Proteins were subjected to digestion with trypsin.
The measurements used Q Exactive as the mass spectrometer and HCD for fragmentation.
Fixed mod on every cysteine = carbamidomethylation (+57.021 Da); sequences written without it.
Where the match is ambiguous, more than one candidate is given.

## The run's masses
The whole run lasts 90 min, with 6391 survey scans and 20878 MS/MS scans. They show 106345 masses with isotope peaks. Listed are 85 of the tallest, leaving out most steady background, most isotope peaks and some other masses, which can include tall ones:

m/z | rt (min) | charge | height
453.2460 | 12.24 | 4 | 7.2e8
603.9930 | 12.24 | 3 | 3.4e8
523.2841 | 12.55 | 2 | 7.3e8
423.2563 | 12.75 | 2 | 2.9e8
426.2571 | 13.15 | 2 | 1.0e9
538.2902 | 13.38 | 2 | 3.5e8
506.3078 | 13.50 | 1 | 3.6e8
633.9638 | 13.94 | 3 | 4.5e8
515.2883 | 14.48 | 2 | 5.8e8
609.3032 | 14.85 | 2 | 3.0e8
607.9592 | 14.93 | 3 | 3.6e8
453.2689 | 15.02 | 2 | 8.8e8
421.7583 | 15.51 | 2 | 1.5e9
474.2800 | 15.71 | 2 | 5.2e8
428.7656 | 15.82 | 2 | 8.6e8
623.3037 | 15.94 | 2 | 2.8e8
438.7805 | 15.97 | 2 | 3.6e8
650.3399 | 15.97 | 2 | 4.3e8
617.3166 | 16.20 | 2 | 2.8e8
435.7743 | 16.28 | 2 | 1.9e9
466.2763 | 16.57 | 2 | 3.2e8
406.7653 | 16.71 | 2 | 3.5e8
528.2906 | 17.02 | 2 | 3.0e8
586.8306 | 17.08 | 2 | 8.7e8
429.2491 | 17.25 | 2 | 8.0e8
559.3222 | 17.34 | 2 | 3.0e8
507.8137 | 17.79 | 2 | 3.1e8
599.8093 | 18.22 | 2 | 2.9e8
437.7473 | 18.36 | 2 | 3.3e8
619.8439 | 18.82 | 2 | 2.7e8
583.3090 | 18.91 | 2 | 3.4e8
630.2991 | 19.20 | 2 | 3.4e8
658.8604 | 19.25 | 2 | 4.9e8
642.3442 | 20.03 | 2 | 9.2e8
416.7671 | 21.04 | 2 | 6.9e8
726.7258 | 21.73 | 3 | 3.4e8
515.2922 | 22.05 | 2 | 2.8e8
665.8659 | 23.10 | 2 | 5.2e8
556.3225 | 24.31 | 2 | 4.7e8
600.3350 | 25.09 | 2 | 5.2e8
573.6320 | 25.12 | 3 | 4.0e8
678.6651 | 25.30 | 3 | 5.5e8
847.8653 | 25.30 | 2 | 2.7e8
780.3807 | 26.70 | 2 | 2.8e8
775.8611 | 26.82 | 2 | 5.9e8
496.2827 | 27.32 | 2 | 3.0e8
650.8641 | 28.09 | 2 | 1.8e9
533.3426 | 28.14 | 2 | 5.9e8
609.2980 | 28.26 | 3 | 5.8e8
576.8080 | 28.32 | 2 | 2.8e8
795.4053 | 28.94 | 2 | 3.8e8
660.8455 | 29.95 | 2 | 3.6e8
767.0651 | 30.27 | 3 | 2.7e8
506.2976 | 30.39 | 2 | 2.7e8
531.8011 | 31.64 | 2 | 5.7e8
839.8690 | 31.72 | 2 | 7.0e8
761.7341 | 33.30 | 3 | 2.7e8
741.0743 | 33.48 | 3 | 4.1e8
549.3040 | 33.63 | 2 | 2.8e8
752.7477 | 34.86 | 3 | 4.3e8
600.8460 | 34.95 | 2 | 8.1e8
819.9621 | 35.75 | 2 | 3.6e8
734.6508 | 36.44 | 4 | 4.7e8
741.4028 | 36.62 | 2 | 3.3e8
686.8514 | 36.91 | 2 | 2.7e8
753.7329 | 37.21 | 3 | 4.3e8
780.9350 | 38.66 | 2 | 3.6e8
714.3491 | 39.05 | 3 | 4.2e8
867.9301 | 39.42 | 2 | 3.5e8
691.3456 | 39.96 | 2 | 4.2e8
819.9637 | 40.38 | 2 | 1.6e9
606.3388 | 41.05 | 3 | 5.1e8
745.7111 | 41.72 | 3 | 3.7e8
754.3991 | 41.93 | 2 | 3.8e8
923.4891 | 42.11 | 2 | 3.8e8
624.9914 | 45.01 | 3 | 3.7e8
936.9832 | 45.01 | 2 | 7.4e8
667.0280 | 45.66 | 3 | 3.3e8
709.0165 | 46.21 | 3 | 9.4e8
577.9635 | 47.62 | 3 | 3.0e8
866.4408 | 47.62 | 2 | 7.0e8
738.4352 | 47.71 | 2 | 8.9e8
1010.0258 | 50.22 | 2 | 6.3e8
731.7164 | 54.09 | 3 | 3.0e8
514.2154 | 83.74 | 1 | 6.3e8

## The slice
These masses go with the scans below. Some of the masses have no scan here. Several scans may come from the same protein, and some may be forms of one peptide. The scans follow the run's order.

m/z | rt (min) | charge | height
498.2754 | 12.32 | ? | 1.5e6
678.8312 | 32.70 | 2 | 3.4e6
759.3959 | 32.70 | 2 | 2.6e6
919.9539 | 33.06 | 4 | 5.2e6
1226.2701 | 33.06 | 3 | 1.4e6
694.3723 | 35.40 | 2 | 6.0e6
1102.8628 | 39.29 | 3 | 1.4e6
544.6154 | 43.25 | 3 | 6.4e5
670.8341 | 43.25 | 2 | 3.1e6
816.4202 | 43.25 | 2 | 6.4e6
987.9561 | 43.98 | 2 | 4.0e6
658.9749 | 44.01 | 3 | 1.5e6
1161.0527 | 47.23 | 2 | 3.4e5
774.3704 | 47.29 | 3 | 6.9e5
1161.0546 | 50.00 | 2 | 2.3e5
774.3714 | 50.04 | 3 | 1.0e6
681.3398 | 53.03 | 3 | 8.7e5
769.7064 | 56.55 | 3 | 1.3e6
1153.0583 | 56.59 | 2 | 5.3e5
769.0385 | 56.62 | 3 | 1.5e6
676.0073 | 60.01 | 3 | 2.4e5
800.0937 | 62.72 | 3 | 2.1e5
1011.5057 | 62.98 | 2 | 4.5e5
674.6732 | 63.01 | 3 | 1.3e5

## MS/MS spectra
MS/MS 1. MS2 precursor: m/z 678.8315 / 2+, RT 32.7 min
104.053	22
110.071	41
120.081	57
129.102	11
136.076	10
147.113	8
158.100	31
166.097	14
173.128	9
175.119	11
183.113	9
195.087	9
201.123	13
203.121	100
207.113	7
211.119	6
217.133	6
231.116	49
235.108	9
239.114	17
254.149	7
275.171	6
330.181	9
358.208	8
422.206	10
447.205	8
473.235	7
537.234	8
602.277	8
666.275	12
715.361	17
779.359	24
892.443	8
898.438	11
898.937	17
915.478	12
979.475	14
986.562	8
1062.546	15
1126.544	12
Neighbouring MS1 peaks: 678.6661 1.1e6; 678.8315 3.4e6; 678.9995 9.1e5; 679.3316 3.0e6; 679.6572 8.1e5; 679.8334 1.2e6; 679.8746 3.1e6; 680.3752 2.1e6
Assignment: MVFSILEDM(ox)GAK
Match probability: 0.99
Close rivals: none found
Ion assignments: [(104.053, "imm(M)"), (120.081, "imm(F)"), (129.102, "y1-H2O"), (147.113, "y1"), (201.123, "y2-NH3"), (203.121, "a2"), (207.113, "FS-CO internal"), (231.116, "b2"), (235.108, "FS internal"), (275.171, "y3"), (358.208, "y4-CH4SO"), (422.206, "y4"), (447.205, "b4-H2O"), (473.235, "y5-CH4SO"), (537.234, "y5"), (602.277, "y6-CH4SO"), (666.275, "y6"), (715.361, "y7-CH4SO"), (779.359, "y7"), (892.443, "y8"), (915.478, "y9-CH4SO"), (979.475, "y9"), (1062.546, "y10-CH4SO"), (1126.544, "y10")]

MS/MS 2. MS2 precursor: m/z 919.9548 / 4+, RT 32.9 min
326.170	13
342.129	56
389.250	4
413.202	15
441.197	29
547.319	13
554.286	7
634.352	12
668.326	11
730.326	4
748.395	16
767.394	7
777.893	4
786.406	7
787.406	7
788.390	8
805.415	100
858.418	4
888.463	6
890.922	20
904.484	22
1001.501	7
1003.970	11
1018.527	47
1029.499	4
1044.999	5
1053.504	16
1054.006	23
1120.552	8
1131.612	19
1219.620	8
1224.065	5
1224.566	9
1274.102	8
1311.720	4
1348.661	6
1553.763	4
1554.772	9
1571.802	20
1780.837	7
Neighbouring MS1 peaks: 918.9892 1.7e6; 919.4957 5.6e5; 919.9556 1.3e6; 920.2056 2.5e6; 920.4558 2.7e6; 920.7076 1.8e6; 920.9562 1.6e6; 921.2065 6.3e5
Assignment: IEKEDDKYVVEGFGGNPEVPEDVINVGNSGTTLR
Match probability: 0.99
Close rivals: none found
Ion assignments: [(326.170, "PEV internal"), (342.129, "PED internal"), (389.250, "y3"), (441.197, "VPED internal"), (547.319, "y5"), (634.352, "y6"), (668.326, "PEDVIN internal"), (730.326, "b6"), (748.395, "y7"), (777.893, "y15-NH3++"), (786.406, "y15++"), (787.406, "y8-H2O"), (788.390, "y8-NH3"), (805.415, "y8"), (858.418, "b7"), (890.922, "b16++"), (904.484, "y9"), (1001.501, "y10-NH3"), (1003.970, "b18++"), (1018.527, "y10"), (1044.999, "b19-NH3++"), (1053.504, "b19++"), (1054.006, "b19++ M+1"), (1120.552, "b9"), (1131.612, "y11"), (1219.620, "b10"), (1224.065, "b22++"), (1224.566, "b22++ M+1"), (1348.661, "b11"), (1554.772, "y15-NH3"), (1571.802, "y15"), (1780.837, "b16")]

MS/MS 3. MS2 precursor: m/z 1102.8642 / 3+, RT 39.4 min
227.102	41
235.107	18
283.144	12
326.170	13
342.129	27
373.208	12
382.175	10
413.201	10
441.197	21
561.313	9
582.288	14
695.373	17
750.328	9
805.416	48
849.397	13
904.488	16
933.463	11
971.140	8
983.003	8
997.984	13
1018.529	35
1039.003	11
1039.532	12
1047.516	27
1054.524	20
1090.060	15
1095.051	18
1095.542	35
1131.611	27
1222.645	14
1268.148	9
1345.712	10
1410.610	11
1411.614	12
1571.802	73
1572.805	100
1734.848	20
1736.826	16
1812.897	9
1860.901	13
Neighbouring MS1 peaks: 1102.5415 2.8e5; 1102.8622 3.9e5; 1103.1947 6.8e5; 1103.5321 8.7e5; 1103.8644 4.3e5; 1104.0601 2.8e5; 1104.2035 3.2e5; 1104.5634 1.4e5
Relative to scan 2, this peptide measures about 370.22 Da lighter. The peaks in common include that scan's y8, y9, y10, y11 and y15. Shifted by that mass: scan 2's b9 to 750.328 (b6 here), b10 to 849.397 (b7 here), b16 to 1410.610 (b13 here).
Assignment: EDDKYVVEGFGGNPEVPEDVINVGNSGTTLR
Match probability: 0.90
Close rivals: none found
Ion assignments: [(326.170, "PEV internal"), (342.129, "PED internal"), (373.208, "GTTL internal"), (441.197, "VPED internal"), (750.328, "b6"), (805.416, "y8"), (849.397, "b7"), (904.488, "y9"), (1018.529, "y10"), (1054.524, "y21-NH3++"), (1131.611, "y11"), (1345.712, "y13"), (1410.610, "b13"), (1411.614, "b13 M+1"), (1571.802, "y15"), (1572.805, "y15 M+1")]

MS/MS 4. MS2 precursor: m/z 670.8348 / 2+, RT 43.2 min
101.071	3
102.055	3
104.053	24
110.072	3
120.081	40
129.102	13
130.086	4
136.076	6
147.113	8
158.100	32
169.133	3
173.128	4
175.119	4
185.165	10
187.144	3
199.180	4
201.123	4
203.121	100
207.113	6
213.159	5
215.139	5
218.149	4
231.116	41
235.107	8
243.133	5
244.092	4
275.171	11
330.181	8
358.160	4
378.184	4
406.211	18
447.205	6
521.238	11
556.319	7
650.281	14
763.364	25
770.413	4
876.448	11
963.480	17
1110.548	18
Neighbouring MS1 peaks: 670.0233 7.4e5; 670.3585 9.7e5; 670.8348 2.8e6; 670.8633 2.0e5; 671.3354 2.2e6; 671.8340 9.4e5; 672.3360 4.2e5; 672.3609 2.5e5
Compared with scan 1, the neutral mass is about 15.99 Da lighter. Recurring here: scan 1's b2, y1 and y3. Moved by the same mass: that scan's y4 to 406.211, y5 to 521.238, y6 to 650.281, y7 to 763.364, y8 to 876.448.
Assignment: MVFSILEDMGAK
Match probability: 0.99
Close rivals: none found
Ion assignments: [(102.055, "imm(E)"), (104.053, "imm(M)"), (120.081, "imm(F)"), (129.102, "y1-H2O"), (130.086, "y1-NH3"), (147.113, "y1"), (201.123, "y2-NH3"), (203.121, "a2"), (207.113, "FS-CO internal"), (215.139, "LE-CO internal"), (218.149, "y2"), (231.116, "b2"), (235.107, "FS internal"), (243.133, "LE internal"), (275.171, "y3"), (358.160, "LED internal"), (378.184, "b3"), (406.211, "y4"), (447.205, "b4-H2O"), (521.238, "y5"), (650.281, "y6"), (763.364, "y7"), (876.448, "y8"), (963.480, "y9"), (1110.548, "y10")]

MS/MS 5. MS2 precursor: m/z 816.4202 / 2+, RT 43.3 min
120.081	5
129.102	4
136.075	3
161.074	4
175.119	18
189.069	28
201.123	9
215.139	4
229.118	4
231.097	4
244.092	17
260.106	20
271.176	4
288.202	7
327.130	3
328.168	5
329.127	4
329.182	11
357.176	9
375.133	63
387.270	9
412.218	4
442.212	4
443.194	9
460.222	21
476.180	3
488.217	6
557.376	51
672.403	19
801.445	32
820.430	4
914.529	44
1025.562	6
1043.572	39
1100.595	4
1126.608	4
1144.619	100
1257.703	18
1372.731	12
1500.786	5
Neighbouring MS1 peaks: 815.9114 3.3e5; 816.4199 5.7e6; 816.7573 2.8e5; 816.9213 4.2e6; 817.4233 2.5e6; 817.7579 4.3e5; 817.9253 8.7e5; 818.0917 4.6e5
Assignment: MGADITELEDGLVIR
Match probability: 0.99
Close rivals: none found
Ion assignments: [(161.074, "a2"), (175.119, "y1"), (189.069, "b2"), (201.123, "DI-CO internal"), (215.139, "IT internal"), (229.118, "DI internal"), (231.097, "TE internal"), (244.092, "GAD internal"), (260.106, "b3"), (271.176, "y2-NH3"), (288.202, "y2"), (357.176, "GADI internal"), (375.133, "b4"), (387.270, "y3"), (460.222, "a5"), (488.217, "b5"), (557.376, "y5"), (672.403, "y6"), (801.445, "y7"), (914.529, "y8"), (1025.562, "y9-H2O"), (1043.572, "y9"), (1126.608, "y10-H2O"), (1144.619, "y10"), (1257.703, "y11"), (1372.731, "y12"), (1500.786, "y14")]

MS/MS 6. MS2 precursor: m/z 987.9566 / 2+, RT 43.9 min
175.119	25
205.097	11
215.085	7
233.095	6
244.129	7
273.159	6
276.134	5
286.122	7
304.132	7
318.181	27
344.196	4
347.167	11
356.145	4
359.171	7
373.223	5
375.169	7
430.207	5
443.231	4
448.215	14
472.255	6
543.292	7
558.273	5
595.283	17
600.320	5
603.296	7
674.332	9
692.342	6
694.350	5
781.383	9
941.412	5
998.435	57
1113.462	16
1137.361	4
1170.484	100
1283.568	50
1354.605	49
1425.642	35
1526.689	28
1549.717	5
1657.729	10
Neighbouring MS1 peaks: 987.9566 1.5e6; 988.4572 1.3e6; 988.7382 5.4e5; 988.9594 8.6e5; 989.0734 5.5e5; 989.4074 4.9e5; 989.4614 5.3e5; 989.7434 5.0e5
Assignment: FGIMTAALGDGCSVFTGDR
Match probability: 0.99
Close rivals: none found
Ion assignments: [(175.119, "y1"), (205.097, "b2"), (215.085, "MT-H2O internal"), (233.095, "MT internal"), (244.129, "TAA internal"), (286.122, "MTA-H2O internal"), (304.132, "MTA internal"), (318.181, "b3"), (347.167, "y3"), (375.169, "MTAA internal"), (430.207, "y4-H2O"), (448.215, "y4"), (595.283, "y5"), (603.296, "b6-H2O"), (674.332, "b7-H2O"), (692.342, "b7"), (694.350, "y6"), (781.383, "y7"), (941.412, "y8"), (998.435, "y9"), (1113.462, "y10"), (1170.484, "y11"), (1283.568, "y12"), (1354.605, "y13"), (1425.642, "y14"), (1526.689, "y15"), (1657.729, "y16")]

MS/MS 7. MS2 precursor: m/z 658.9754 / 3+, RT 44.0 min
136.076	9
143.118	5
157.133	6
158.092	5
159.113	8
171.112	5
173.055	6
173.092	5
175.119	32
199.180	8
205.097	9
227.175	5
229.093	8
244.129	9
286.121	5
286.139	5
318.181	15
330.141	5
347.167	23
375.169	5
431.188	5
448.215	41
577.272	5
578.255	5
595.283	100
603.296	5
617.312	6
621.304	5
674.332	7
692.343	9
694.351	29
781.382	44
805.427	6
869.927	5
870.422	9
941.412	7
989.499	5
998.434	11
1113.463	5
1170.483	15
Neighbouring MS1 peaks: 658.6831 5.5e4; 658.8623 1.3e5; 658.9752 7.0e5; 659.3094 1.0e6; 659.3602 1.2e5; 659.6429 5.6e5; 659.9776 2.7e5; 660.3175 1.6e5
Same neutral mass as scan 6, at another charge and at about the same time. Shared peaks include scan 6's y4, y5, y6, y7, y8, y9, y10 and y11.
Assignment: FGIMTAALGDGCSVFTGDR
Match probability: 0.99
Close rivals: none found
Ion assignments: [(143.118, "GI-CO internal"), (158.092, "y1-NH3"), (171.112, "GI internal"), (173.055, "GD internal"), (173.092, "TA internal"), (175.119, "y1"), (205.097, "b2"), (244.129, "TAA internal"), (286.139, "LGD internal"), (318.181, "b3"), (330.141, "y3-NH3"), (347.167, "y3"), (375.169, "MTAA internal"), (431.188, "y4-NH3"), (448.215, "y4"), (577.272, "y5-H2O"), (578.255, "y5-NH3"), (595.283, "y5"), (603.296, "b6-H2O"), (621.304, "b6"), (674.332, "b7-H2O"), (692.343, "b7"), (694.351, "y6"), (781.382, "y7"), (805.427, "b8"), (941.412, "y8"), (998.434, "y9"), (1113.463, "y10"), (1170.483, "y11")]

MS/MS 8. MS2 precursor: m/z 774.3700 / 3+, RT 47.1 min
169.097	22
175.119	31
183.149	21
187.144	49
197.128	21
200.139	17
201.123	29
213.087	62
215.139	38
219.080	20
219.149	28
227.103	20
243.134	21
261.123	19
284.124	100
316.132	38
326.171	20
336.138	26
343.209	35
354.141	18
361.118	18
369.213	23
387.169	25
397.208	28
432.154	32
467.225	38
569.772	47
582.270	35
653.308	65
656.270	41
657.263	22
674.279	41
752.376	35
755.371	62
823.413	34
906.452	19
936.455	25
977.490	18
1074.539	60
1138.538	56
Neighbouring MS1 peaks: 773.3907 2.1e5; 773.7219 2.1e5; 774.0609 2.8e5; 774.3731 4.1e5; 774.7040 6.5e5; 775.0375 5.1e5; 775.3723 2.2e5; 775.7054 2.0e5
Assignment: EIDMNAIPDALPAM(ox)AVAGCFAK
Match probability: 0.90
Close rivals: none found
Ion assignments: [(200.139, "y2-H2O"), (201.123, "y2-NH3"), (215.139, "a2"), (243.134, "b2"), (284.124, "PDA internal"), (316.132, "PAM(ox) internal"), (326.171, "IPD internal"), (361.118, "DMN internal"), (387.169, "PAM(ox)A internal"), (397.208, "AIPD internal"), (432.154, "DMNA internal"), (569.772, "y11++"), (582.270, "y5"), (653.308, "y6"), (656.270, "b6-H2O"), (674.279, "b6"), (752.376, "y7"), (823.413, "y8"), (906.452, "y9-CH4SO"), (977.490, "y10-CH4SO"), (1074.539, "y11-CH4SO"), (1138.538, "y11")]

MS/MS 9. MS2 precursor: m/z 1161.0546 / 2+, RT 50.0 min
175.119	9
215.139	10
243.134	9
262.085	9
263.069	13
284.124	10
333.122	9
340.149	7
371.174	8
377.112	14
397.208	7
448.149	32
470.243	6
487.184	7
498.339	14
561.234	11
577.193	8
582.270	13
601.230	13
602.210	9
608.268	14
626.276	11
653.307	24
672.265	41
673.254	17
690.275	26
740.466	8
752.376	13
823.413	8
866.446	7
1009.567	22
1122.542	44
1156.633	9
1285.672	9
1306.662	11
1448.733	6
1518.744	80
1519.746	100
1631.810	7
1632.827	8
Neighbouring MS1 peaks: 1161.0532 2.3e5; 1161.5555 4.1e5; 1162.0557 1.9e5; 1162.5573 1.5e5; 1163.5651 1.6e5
Same neutral mass as scan 8, in a different charge state, but 3 min later. A modification may sit on another residue here, which would move the fragments between the two sites. Shared peaks include that scan's b2, y5, y6, y7 and y8.
Assignment: EIDM(ox)NAIPDALPAMAVAGCFAK
Match probability: 0.90
Close rivals: none found
Ion assignments: [(215.139, "a2"), (243.134, "b2"), (262.085, "M(ox)N internal"), (263.069, "DM(ox) internal"), (284.124, "PDA internal"), (333.122, "M(ox)NA internal"), (340.149, "b3-H2O"), (371.174, "PAMA internal"), (377.112, "DM(ox)N internal"), (397.208, "AIPD internal"), (448.149, "DM(ox)NA internal"), (470.243, "PAMAV internal"), (487.184, "b4-H2O"), (582.270, "y5"), (601.230, "b5-H2O"), (602.210, "b5-NH3"), (626.276, "b6-CH4SO"), (653.307, "y6"), (672.265, "b6-H2O"), (673.254, "b6-NH3"), (690.275, "b6"), (752.376, "y7"), (823.413, "y8"), (1122.542, "y11"), (1306.662, "y13"), (1518.744, "y15"), (1519.746, "y15 M+1")]

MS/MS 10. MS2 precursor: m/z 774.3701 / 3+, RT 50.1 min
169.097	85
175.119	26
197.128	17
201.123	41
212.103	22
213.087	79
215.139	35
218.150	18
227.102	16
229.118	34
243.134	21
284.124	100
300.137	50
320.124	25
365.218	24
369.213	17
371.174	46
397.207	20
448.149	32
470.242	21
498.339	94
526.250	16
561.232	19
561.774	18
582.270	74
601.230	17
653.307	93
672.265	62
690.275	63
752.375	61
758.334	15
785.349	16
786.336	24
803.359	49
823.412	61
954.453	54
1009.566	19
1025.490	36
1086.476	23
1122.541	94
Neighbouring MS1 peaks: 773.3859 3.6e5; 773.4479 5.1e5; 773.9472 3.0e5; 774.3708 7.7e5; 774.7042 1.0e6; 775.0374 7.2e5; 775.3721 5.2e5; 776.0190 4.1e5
The same precursor as scan 8, but 3 min later. A modification may sit on another residue here, which would move the fragments between the two sites. Shared peaks include that scan's b2, y5, y6, y7 and y8.
Assignment: EIDM(ox)NAIPDALPAMAVAGCFAK
Match probability: 0.99
Close rivals: none found
Ion assignments: [(169.097, "PA internal"), (201.123, "y2-NH3"), (213.087, "PD internal"), (215.139, "a2"), (218.150, "y2"), (229.118, "ID internal"), (243.134, "b2"), (284.124, "PDA internal"), (300.137, "PAM internal"), (365.218, "y3"), (371.174, "PAMA internal"), (397.207, "AIPD internal"), (448.149, "DM(ox)NA internal"), (470.242, "PAMAV internal"), (561.774, "y11++"), (582.270, "y5"), (601.230, "b5-H2O"), (653.307, "y6"), (672.265, "b6-H2O"), (690.275, "b6"), (752.375, "y7"), (785.349, "b7-H2O"), (786.336, "b7-NH3"), (803.359, "b7"), (823.412, "y8"), (954.453, "y9"), (1025.490, "y10"), (1086.476, "b10"), (1122.541, "y11")]

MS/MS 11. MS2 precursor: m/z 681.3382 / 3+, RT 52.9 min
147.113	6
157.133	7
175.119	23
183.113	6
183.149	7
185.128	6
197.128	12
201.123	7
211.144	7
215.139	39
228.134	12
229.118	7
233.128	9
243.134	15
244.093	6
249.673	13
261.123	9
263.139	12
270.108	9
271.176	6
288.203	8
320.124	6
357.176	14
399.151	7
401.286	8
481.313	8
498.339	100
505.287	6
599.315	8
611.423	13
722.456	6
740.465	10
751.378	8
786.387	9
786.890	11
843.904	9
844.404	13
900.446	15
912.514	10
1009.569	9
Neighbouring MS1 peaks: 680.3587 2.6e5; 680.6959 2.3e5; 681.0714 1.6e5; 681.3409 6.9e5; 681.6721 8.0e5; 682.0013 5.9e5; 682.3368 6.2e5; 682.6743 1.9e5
Assignment: not identified

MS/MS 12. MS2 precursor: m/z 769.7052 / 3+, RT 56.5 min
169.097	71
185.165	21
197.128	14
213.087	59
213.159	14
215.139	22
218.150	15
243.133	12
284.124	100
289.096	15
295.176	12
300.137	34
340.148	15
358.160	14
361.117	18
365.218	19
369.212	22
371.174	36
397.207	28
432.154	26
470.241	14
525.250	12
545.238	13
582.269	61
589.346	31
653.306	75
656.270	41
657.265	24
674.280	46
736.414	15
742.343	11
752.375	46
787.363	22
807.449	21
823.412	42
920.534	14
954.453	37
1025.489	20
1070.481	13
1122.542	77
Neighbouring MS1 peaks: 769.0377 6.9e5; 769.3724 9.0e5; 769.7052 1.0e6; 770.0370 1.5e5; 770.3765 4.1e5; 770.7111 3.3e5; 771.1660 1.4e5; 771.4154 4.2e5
Assignment: EIDMNAIPDALPAMAVAGCFAK with an M+2 precursor
Match probability: 0.99
Close rivals: none found
Ion assignments: [(169.097, "PA internal"), (213.087, "PD internal"), (215.139, "a2"), (218.150, "y2"), (243.133, "b2"), (284.124, "PDA internal"), (289.096, "AGC internal"), (300.137, "PAM internal"), (340.148, "b3-H2O"), (358.160, "b3"), (361.117, "DMN internal"), (365.218, "y3"), (371.174, "PAMA internal"), (397.207, "AIPD internal"), (432.154, "DMNA internal"), (470.241, "PAMAV internal"), (525.250, "y4"), (582.269, "y5"), (653.306, "y6"), (656.270, "b6-H2O"), (674.280, "b6"), (752.375, "y7"), (787.363, "b7"), (823.412, "y8"), (954.453, "y9"), (1025.489, "y10"), (1070.481, "b10"), (1122.542, "y11")]

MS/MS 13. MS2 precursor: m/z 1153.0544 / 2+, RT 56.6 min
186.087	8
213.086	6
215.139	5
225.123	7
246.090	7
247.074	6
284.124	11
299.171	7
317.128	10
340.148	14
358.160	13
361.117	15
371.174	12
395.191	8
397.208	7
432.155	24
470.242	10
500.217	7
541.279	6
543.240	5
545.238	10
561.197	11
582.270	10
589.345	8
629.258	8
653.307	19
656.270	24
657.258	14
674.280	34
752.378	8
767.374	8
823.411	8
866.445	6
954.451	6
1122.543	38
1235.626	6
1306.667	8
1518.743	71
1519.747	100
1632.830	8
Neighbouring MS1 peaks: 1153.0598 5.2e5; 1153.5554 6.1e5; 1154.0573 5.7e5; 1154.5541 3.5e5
Against scan 8, the neutral mass is about 15.99 Da lighter. Recurring here: that scan's b6, y5, y6, y7 and y8. Moved by the same mass: that scan's y11 to 1122.543.
Assignment: EIDMNAIPDALPAMAVAGCFAK
Match probability: 0.99
Close rivals: none found
Ion assignments: [(186.087, "NA internal"), (213.086, "PD internal"), (215.139, "a2"), (225.123, "b2-H2O"), (246.090, "MN internal"), (247.074, "DM internal"), (284.124, "PDA internal"), (299.171, "NAI internal"), (317.128, "MNA internal"), (340.148, "b3-H2O"), (358.160, "b3"), (361.117, "DMN internal"), (371.174, "PAMA internal"), (397.208, "AIPD internal"), (432.155, "DMNA internal"), (470.242, "PAMAV internal"), (541.279, "PAMAVA internal"), (582.270, "y5"), (653.307, "y6"), (656.270, "b6-H2O"), (657.258, "b6-NH3"), (674.280, "b6"), (752.378, "y7"), (823.411, "y8"), (954.451, "y9"), (1122.543, "y11"), (1235.626, "y12"), (1306.667, "y13"), (1518.743, "y15"), (1519.747, "y15 M+1")]

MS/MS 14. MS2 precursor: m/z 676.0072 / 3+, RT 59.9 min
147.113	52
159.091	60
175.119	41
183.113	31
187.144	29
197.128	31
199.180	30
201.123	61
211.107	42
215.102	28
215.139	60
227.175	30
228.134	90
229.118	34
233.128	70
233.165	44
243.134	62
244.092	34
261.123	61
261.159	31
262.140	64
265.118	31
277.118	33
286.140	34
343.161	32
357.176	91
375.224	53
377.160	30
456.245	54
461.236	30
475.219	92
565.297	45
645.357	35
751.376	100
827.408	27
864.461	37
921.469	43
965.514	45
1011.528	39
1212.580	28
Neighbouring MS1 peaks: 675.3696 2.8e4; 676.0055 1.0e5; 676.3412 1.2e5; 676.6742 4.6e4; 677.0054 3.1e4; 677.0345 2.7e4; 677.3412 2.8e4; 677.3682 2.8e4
Assignment: LNEVPYVDMTLWW(kyn)LDK
Match probability: 0.90
Close rivals: none found
Ion assignments: [(147.113, "y1"), (159.091, "imm(W)"), (211.107, "b2-NH3"), (228.134, "b2"), (262.140, "y2"), (343.161, "NEV internal"), (357.176, "b3"), (375.224, "y3"), (456.245, "b4"), (475.219, "PYVD internal"), (565.297, "y4"), (751.376, "y5"), (864.461, "y6"), (965.514, "y7")]

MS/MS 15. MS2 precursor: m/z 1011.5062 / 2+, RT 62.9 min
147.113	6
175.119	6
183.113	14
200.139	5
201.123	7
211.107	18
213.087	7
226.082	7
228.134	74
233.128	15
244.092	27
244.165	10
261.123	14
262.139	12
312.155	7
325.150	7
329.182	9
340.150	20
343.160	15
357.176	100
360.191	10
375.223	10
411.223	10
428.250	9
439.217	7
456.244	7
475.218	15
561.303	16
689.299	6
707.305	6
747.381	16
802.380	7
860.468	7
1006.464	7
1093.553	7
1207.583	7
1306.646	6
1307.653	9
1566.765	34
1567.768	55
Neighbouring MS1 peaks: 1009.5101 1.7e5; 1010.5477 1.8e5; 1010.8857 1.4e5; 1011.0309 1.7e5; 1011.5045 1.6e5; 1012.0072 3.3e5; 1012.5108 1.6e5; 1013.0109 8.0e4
Against scan 14, the neutral mass is about 4.00 Da lighter. Recurring here: scan 14's b2, b3, b4, y1, y2 and y3. Shifted by that mass: that scan's y4 to 561.303, y5 to 747.381, y6 to 860.468.
Assignment: LNEVPYVDMTLWWLDK
Match probability: 0.99
Close rivals: none found
Ion assignments: [(147.113, "y1"), (200.139, "a2"), (211.107, "b2-NH3"), (226.082, "NE-H2O internal"), (228.134, "b2"), (233.128, "PY-CO internal"), (244.092, "NE internal"), (261.123, "PY internal"), (262.139, "y2"), (325.150, "NEV-H2O internal"), (329.182, "a3"), (340.150, "b3-NH3"), (343.160, "NEV internal"), (357.176, "b3"), (360.191, "VPY internal"), (375.223, "y3"), (428.250, "a4"), (439.217, "b4-NH3"), (456.244, "b4"), (475.218, "PYVD internal"), (561.303, "y4"), (707.305, "PYVDMT internal"), (747.381, "y5"), (860.468, "y6"), (1207.583, "y9"), (1306.646, "y10"), (1307.653, "y10 M+1"), (1566.765, "y12"), (1567.768, "y12 M+1")]

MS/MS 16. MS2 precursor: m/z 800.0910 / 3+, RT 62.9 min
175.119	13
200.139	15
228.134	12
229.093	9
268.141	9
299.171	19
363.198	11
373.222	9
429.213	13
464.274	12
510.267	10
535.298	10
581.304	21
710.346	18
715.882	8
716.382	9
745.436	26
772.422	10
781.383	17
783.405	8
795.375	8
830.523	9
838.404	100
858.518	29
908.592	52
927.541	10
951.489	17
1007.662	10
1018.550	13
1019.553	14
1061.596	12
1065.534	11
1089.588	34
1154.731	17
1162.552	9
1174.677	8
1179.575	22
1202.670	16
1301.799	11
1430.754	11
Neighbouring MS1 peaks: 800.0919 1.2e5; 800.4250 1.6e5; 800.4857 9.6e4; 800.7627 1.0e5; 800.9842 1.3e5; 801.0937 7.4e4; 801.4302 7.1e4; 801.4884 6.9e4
Assignment: QRPLGPLLCAINNLGAEAFSTR
Match probability: 0.90
Close rivals: none found
Ion assignments: [(175.119, "y1"), (200.139, "IN-CO internal"), (228.134, "IN internal"), (229.093, "NN internal"), (268.141, "b2-NH3"), (299.171, "AIN internal"), (363.198, "y3"), (373.222, "b7-NH3++"), (510.267, "y4"), (535.298, "b5-NH3"), (581.304, "y5"), (710.346, "y6"), (715.882, "b13-NH3++"), (716.382, "b13-NH3++ M+1"), (745.436, "b7-NH3"), (772.422, "b14-NH3++"), (781.383, "y7"), (838.404, "y8"), (858.518, "b8-NH3"), (951.489, "y9"), (1065.534, "y10"), (1089.588, "b10-NH3"), (1162.552, "y11-NH3"), (1179.575, "y11"), (1202.670, "b11-NH3"), (1430.754, "b13-NH3")]

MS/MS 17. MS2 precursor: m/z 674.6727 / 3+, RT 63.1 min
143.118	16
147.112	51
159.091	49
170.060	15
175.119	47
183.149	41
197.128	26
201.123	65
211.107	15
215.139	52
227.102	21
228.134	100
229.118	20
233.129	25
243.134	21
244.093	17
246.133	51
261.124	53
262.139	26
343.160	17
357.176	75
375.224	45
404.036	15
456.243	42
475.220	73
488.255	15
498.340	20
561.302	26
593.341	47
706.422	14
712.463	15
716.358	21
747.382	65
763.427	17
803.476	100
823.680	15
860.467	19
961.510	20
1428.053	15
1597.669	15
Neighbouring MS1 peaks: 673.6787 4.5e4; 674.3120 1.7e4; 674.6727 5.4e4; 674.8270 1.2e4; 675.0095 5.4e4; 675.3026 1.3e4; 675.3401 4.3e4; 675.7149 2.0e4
The same neutral mass as scan 15, in a different charge state and at about the same time. The peaks in common include scan 15's b3, b4, y1, y2, y3, y4, y5 and y6.
Assignment: LNEVPYVDMTLWWLDK
Match probability: 0.99
Close rivals: none found
Ion assignments: [(147.112, "y1"), (159.091, "imm(W)"), (211.107, "b2-NH3"), (228.134, "b2"), (262.139, "y2"), (343.160, "NEV internal"), (357.176, "b3"), (375.224, "y3"), (456.243, "b4"), (475.220, "PYVD internal"), (561.302, "y4"), (716.358, "b6"), (747.382, "y5"), (860.467, "y6"), (961.510, "y7")]

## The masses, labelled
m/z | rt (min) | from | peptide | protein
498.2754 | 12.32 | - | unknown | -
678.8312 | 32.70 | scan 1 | MVFSILEDM(ox)GAK | aroA
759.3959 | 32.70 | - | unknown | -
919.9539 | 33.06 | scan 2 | IEKEDDKYVVEGFGGNPEVPEDVINVGNSGTTLR | aroA
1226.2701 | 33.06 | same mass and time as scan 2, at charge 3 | IEKEDDKYVVEGFGGNPEVPEDVINVGNSGTTLR | aroA
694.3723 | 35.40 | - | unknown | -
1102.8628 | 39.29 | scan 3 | EDDKYVVEGFGGNPEVPEDVINVGNSGTTLR | aroA
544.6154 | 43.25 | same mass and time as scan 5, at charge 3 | MGADITELEDGLVIR | aroA
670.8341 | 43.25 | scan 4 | MVFSILEDMGAK | aroA
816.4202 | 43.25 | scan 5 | MGADITELEDGLVIR | aroA
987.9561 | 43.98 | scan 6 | FGIMTAALGDGCSVFTGDR | aroA
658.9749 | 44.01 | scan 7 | FGIMTAALGDGCSVFTGDR | aroA
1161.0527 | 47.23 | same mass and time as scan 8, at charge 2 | EIDMNAIPDALPAM(ox)AVAGCFAK | aroA
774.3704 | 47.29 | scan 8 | EIDMNAIPDALPAM(ox)AVAGCFAK | aroA
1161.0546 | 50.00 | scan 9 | EIDM(ox)NAIPDALPAMAVAGCFAK | aroA
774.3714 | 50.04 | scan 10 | EIDM(ox)NAIPDALPAMAVAGCFAK | aroA
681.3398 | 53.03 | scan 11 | unknown | -
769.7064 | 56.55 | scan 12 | EIDMNAIPDALPAMAVAGCFAK with an M+2 precursor | aroA
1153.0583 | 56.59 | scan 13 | EIDMNAIPDALPAMAVAGCFAK | aroA
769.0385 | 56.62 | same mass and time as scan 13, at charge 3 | EIDMNAIPDALPAMAVAGCFAK | aroA
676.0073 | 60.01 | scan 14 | LNEVPYVDMTLWW(kyn)LDK | aroA
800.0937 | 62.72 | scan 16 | QRPLGPLLCAINNLGAEAFSTR | aroA
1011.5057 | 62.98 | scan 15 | LNEVPYVDMTLWWLDK | aroA
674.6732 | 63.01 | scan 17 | LNEVPYVDMTLWWLDK | aroA

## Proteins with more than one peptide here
- Scans 1, 2, 3, 4, 5, 6, 7, 8, 9, 10, 12, 13, 14, 15, 16 and 17: 8 peptides of 3-phosphoshikimate 1-carboxyvinyltransferase (aroA, A3DK03, Acetivibrio thermocellus). These scans cover residues 62-114, 118-139, 188-203, 267-278, 297-318 and 347-361 of its 423 residues.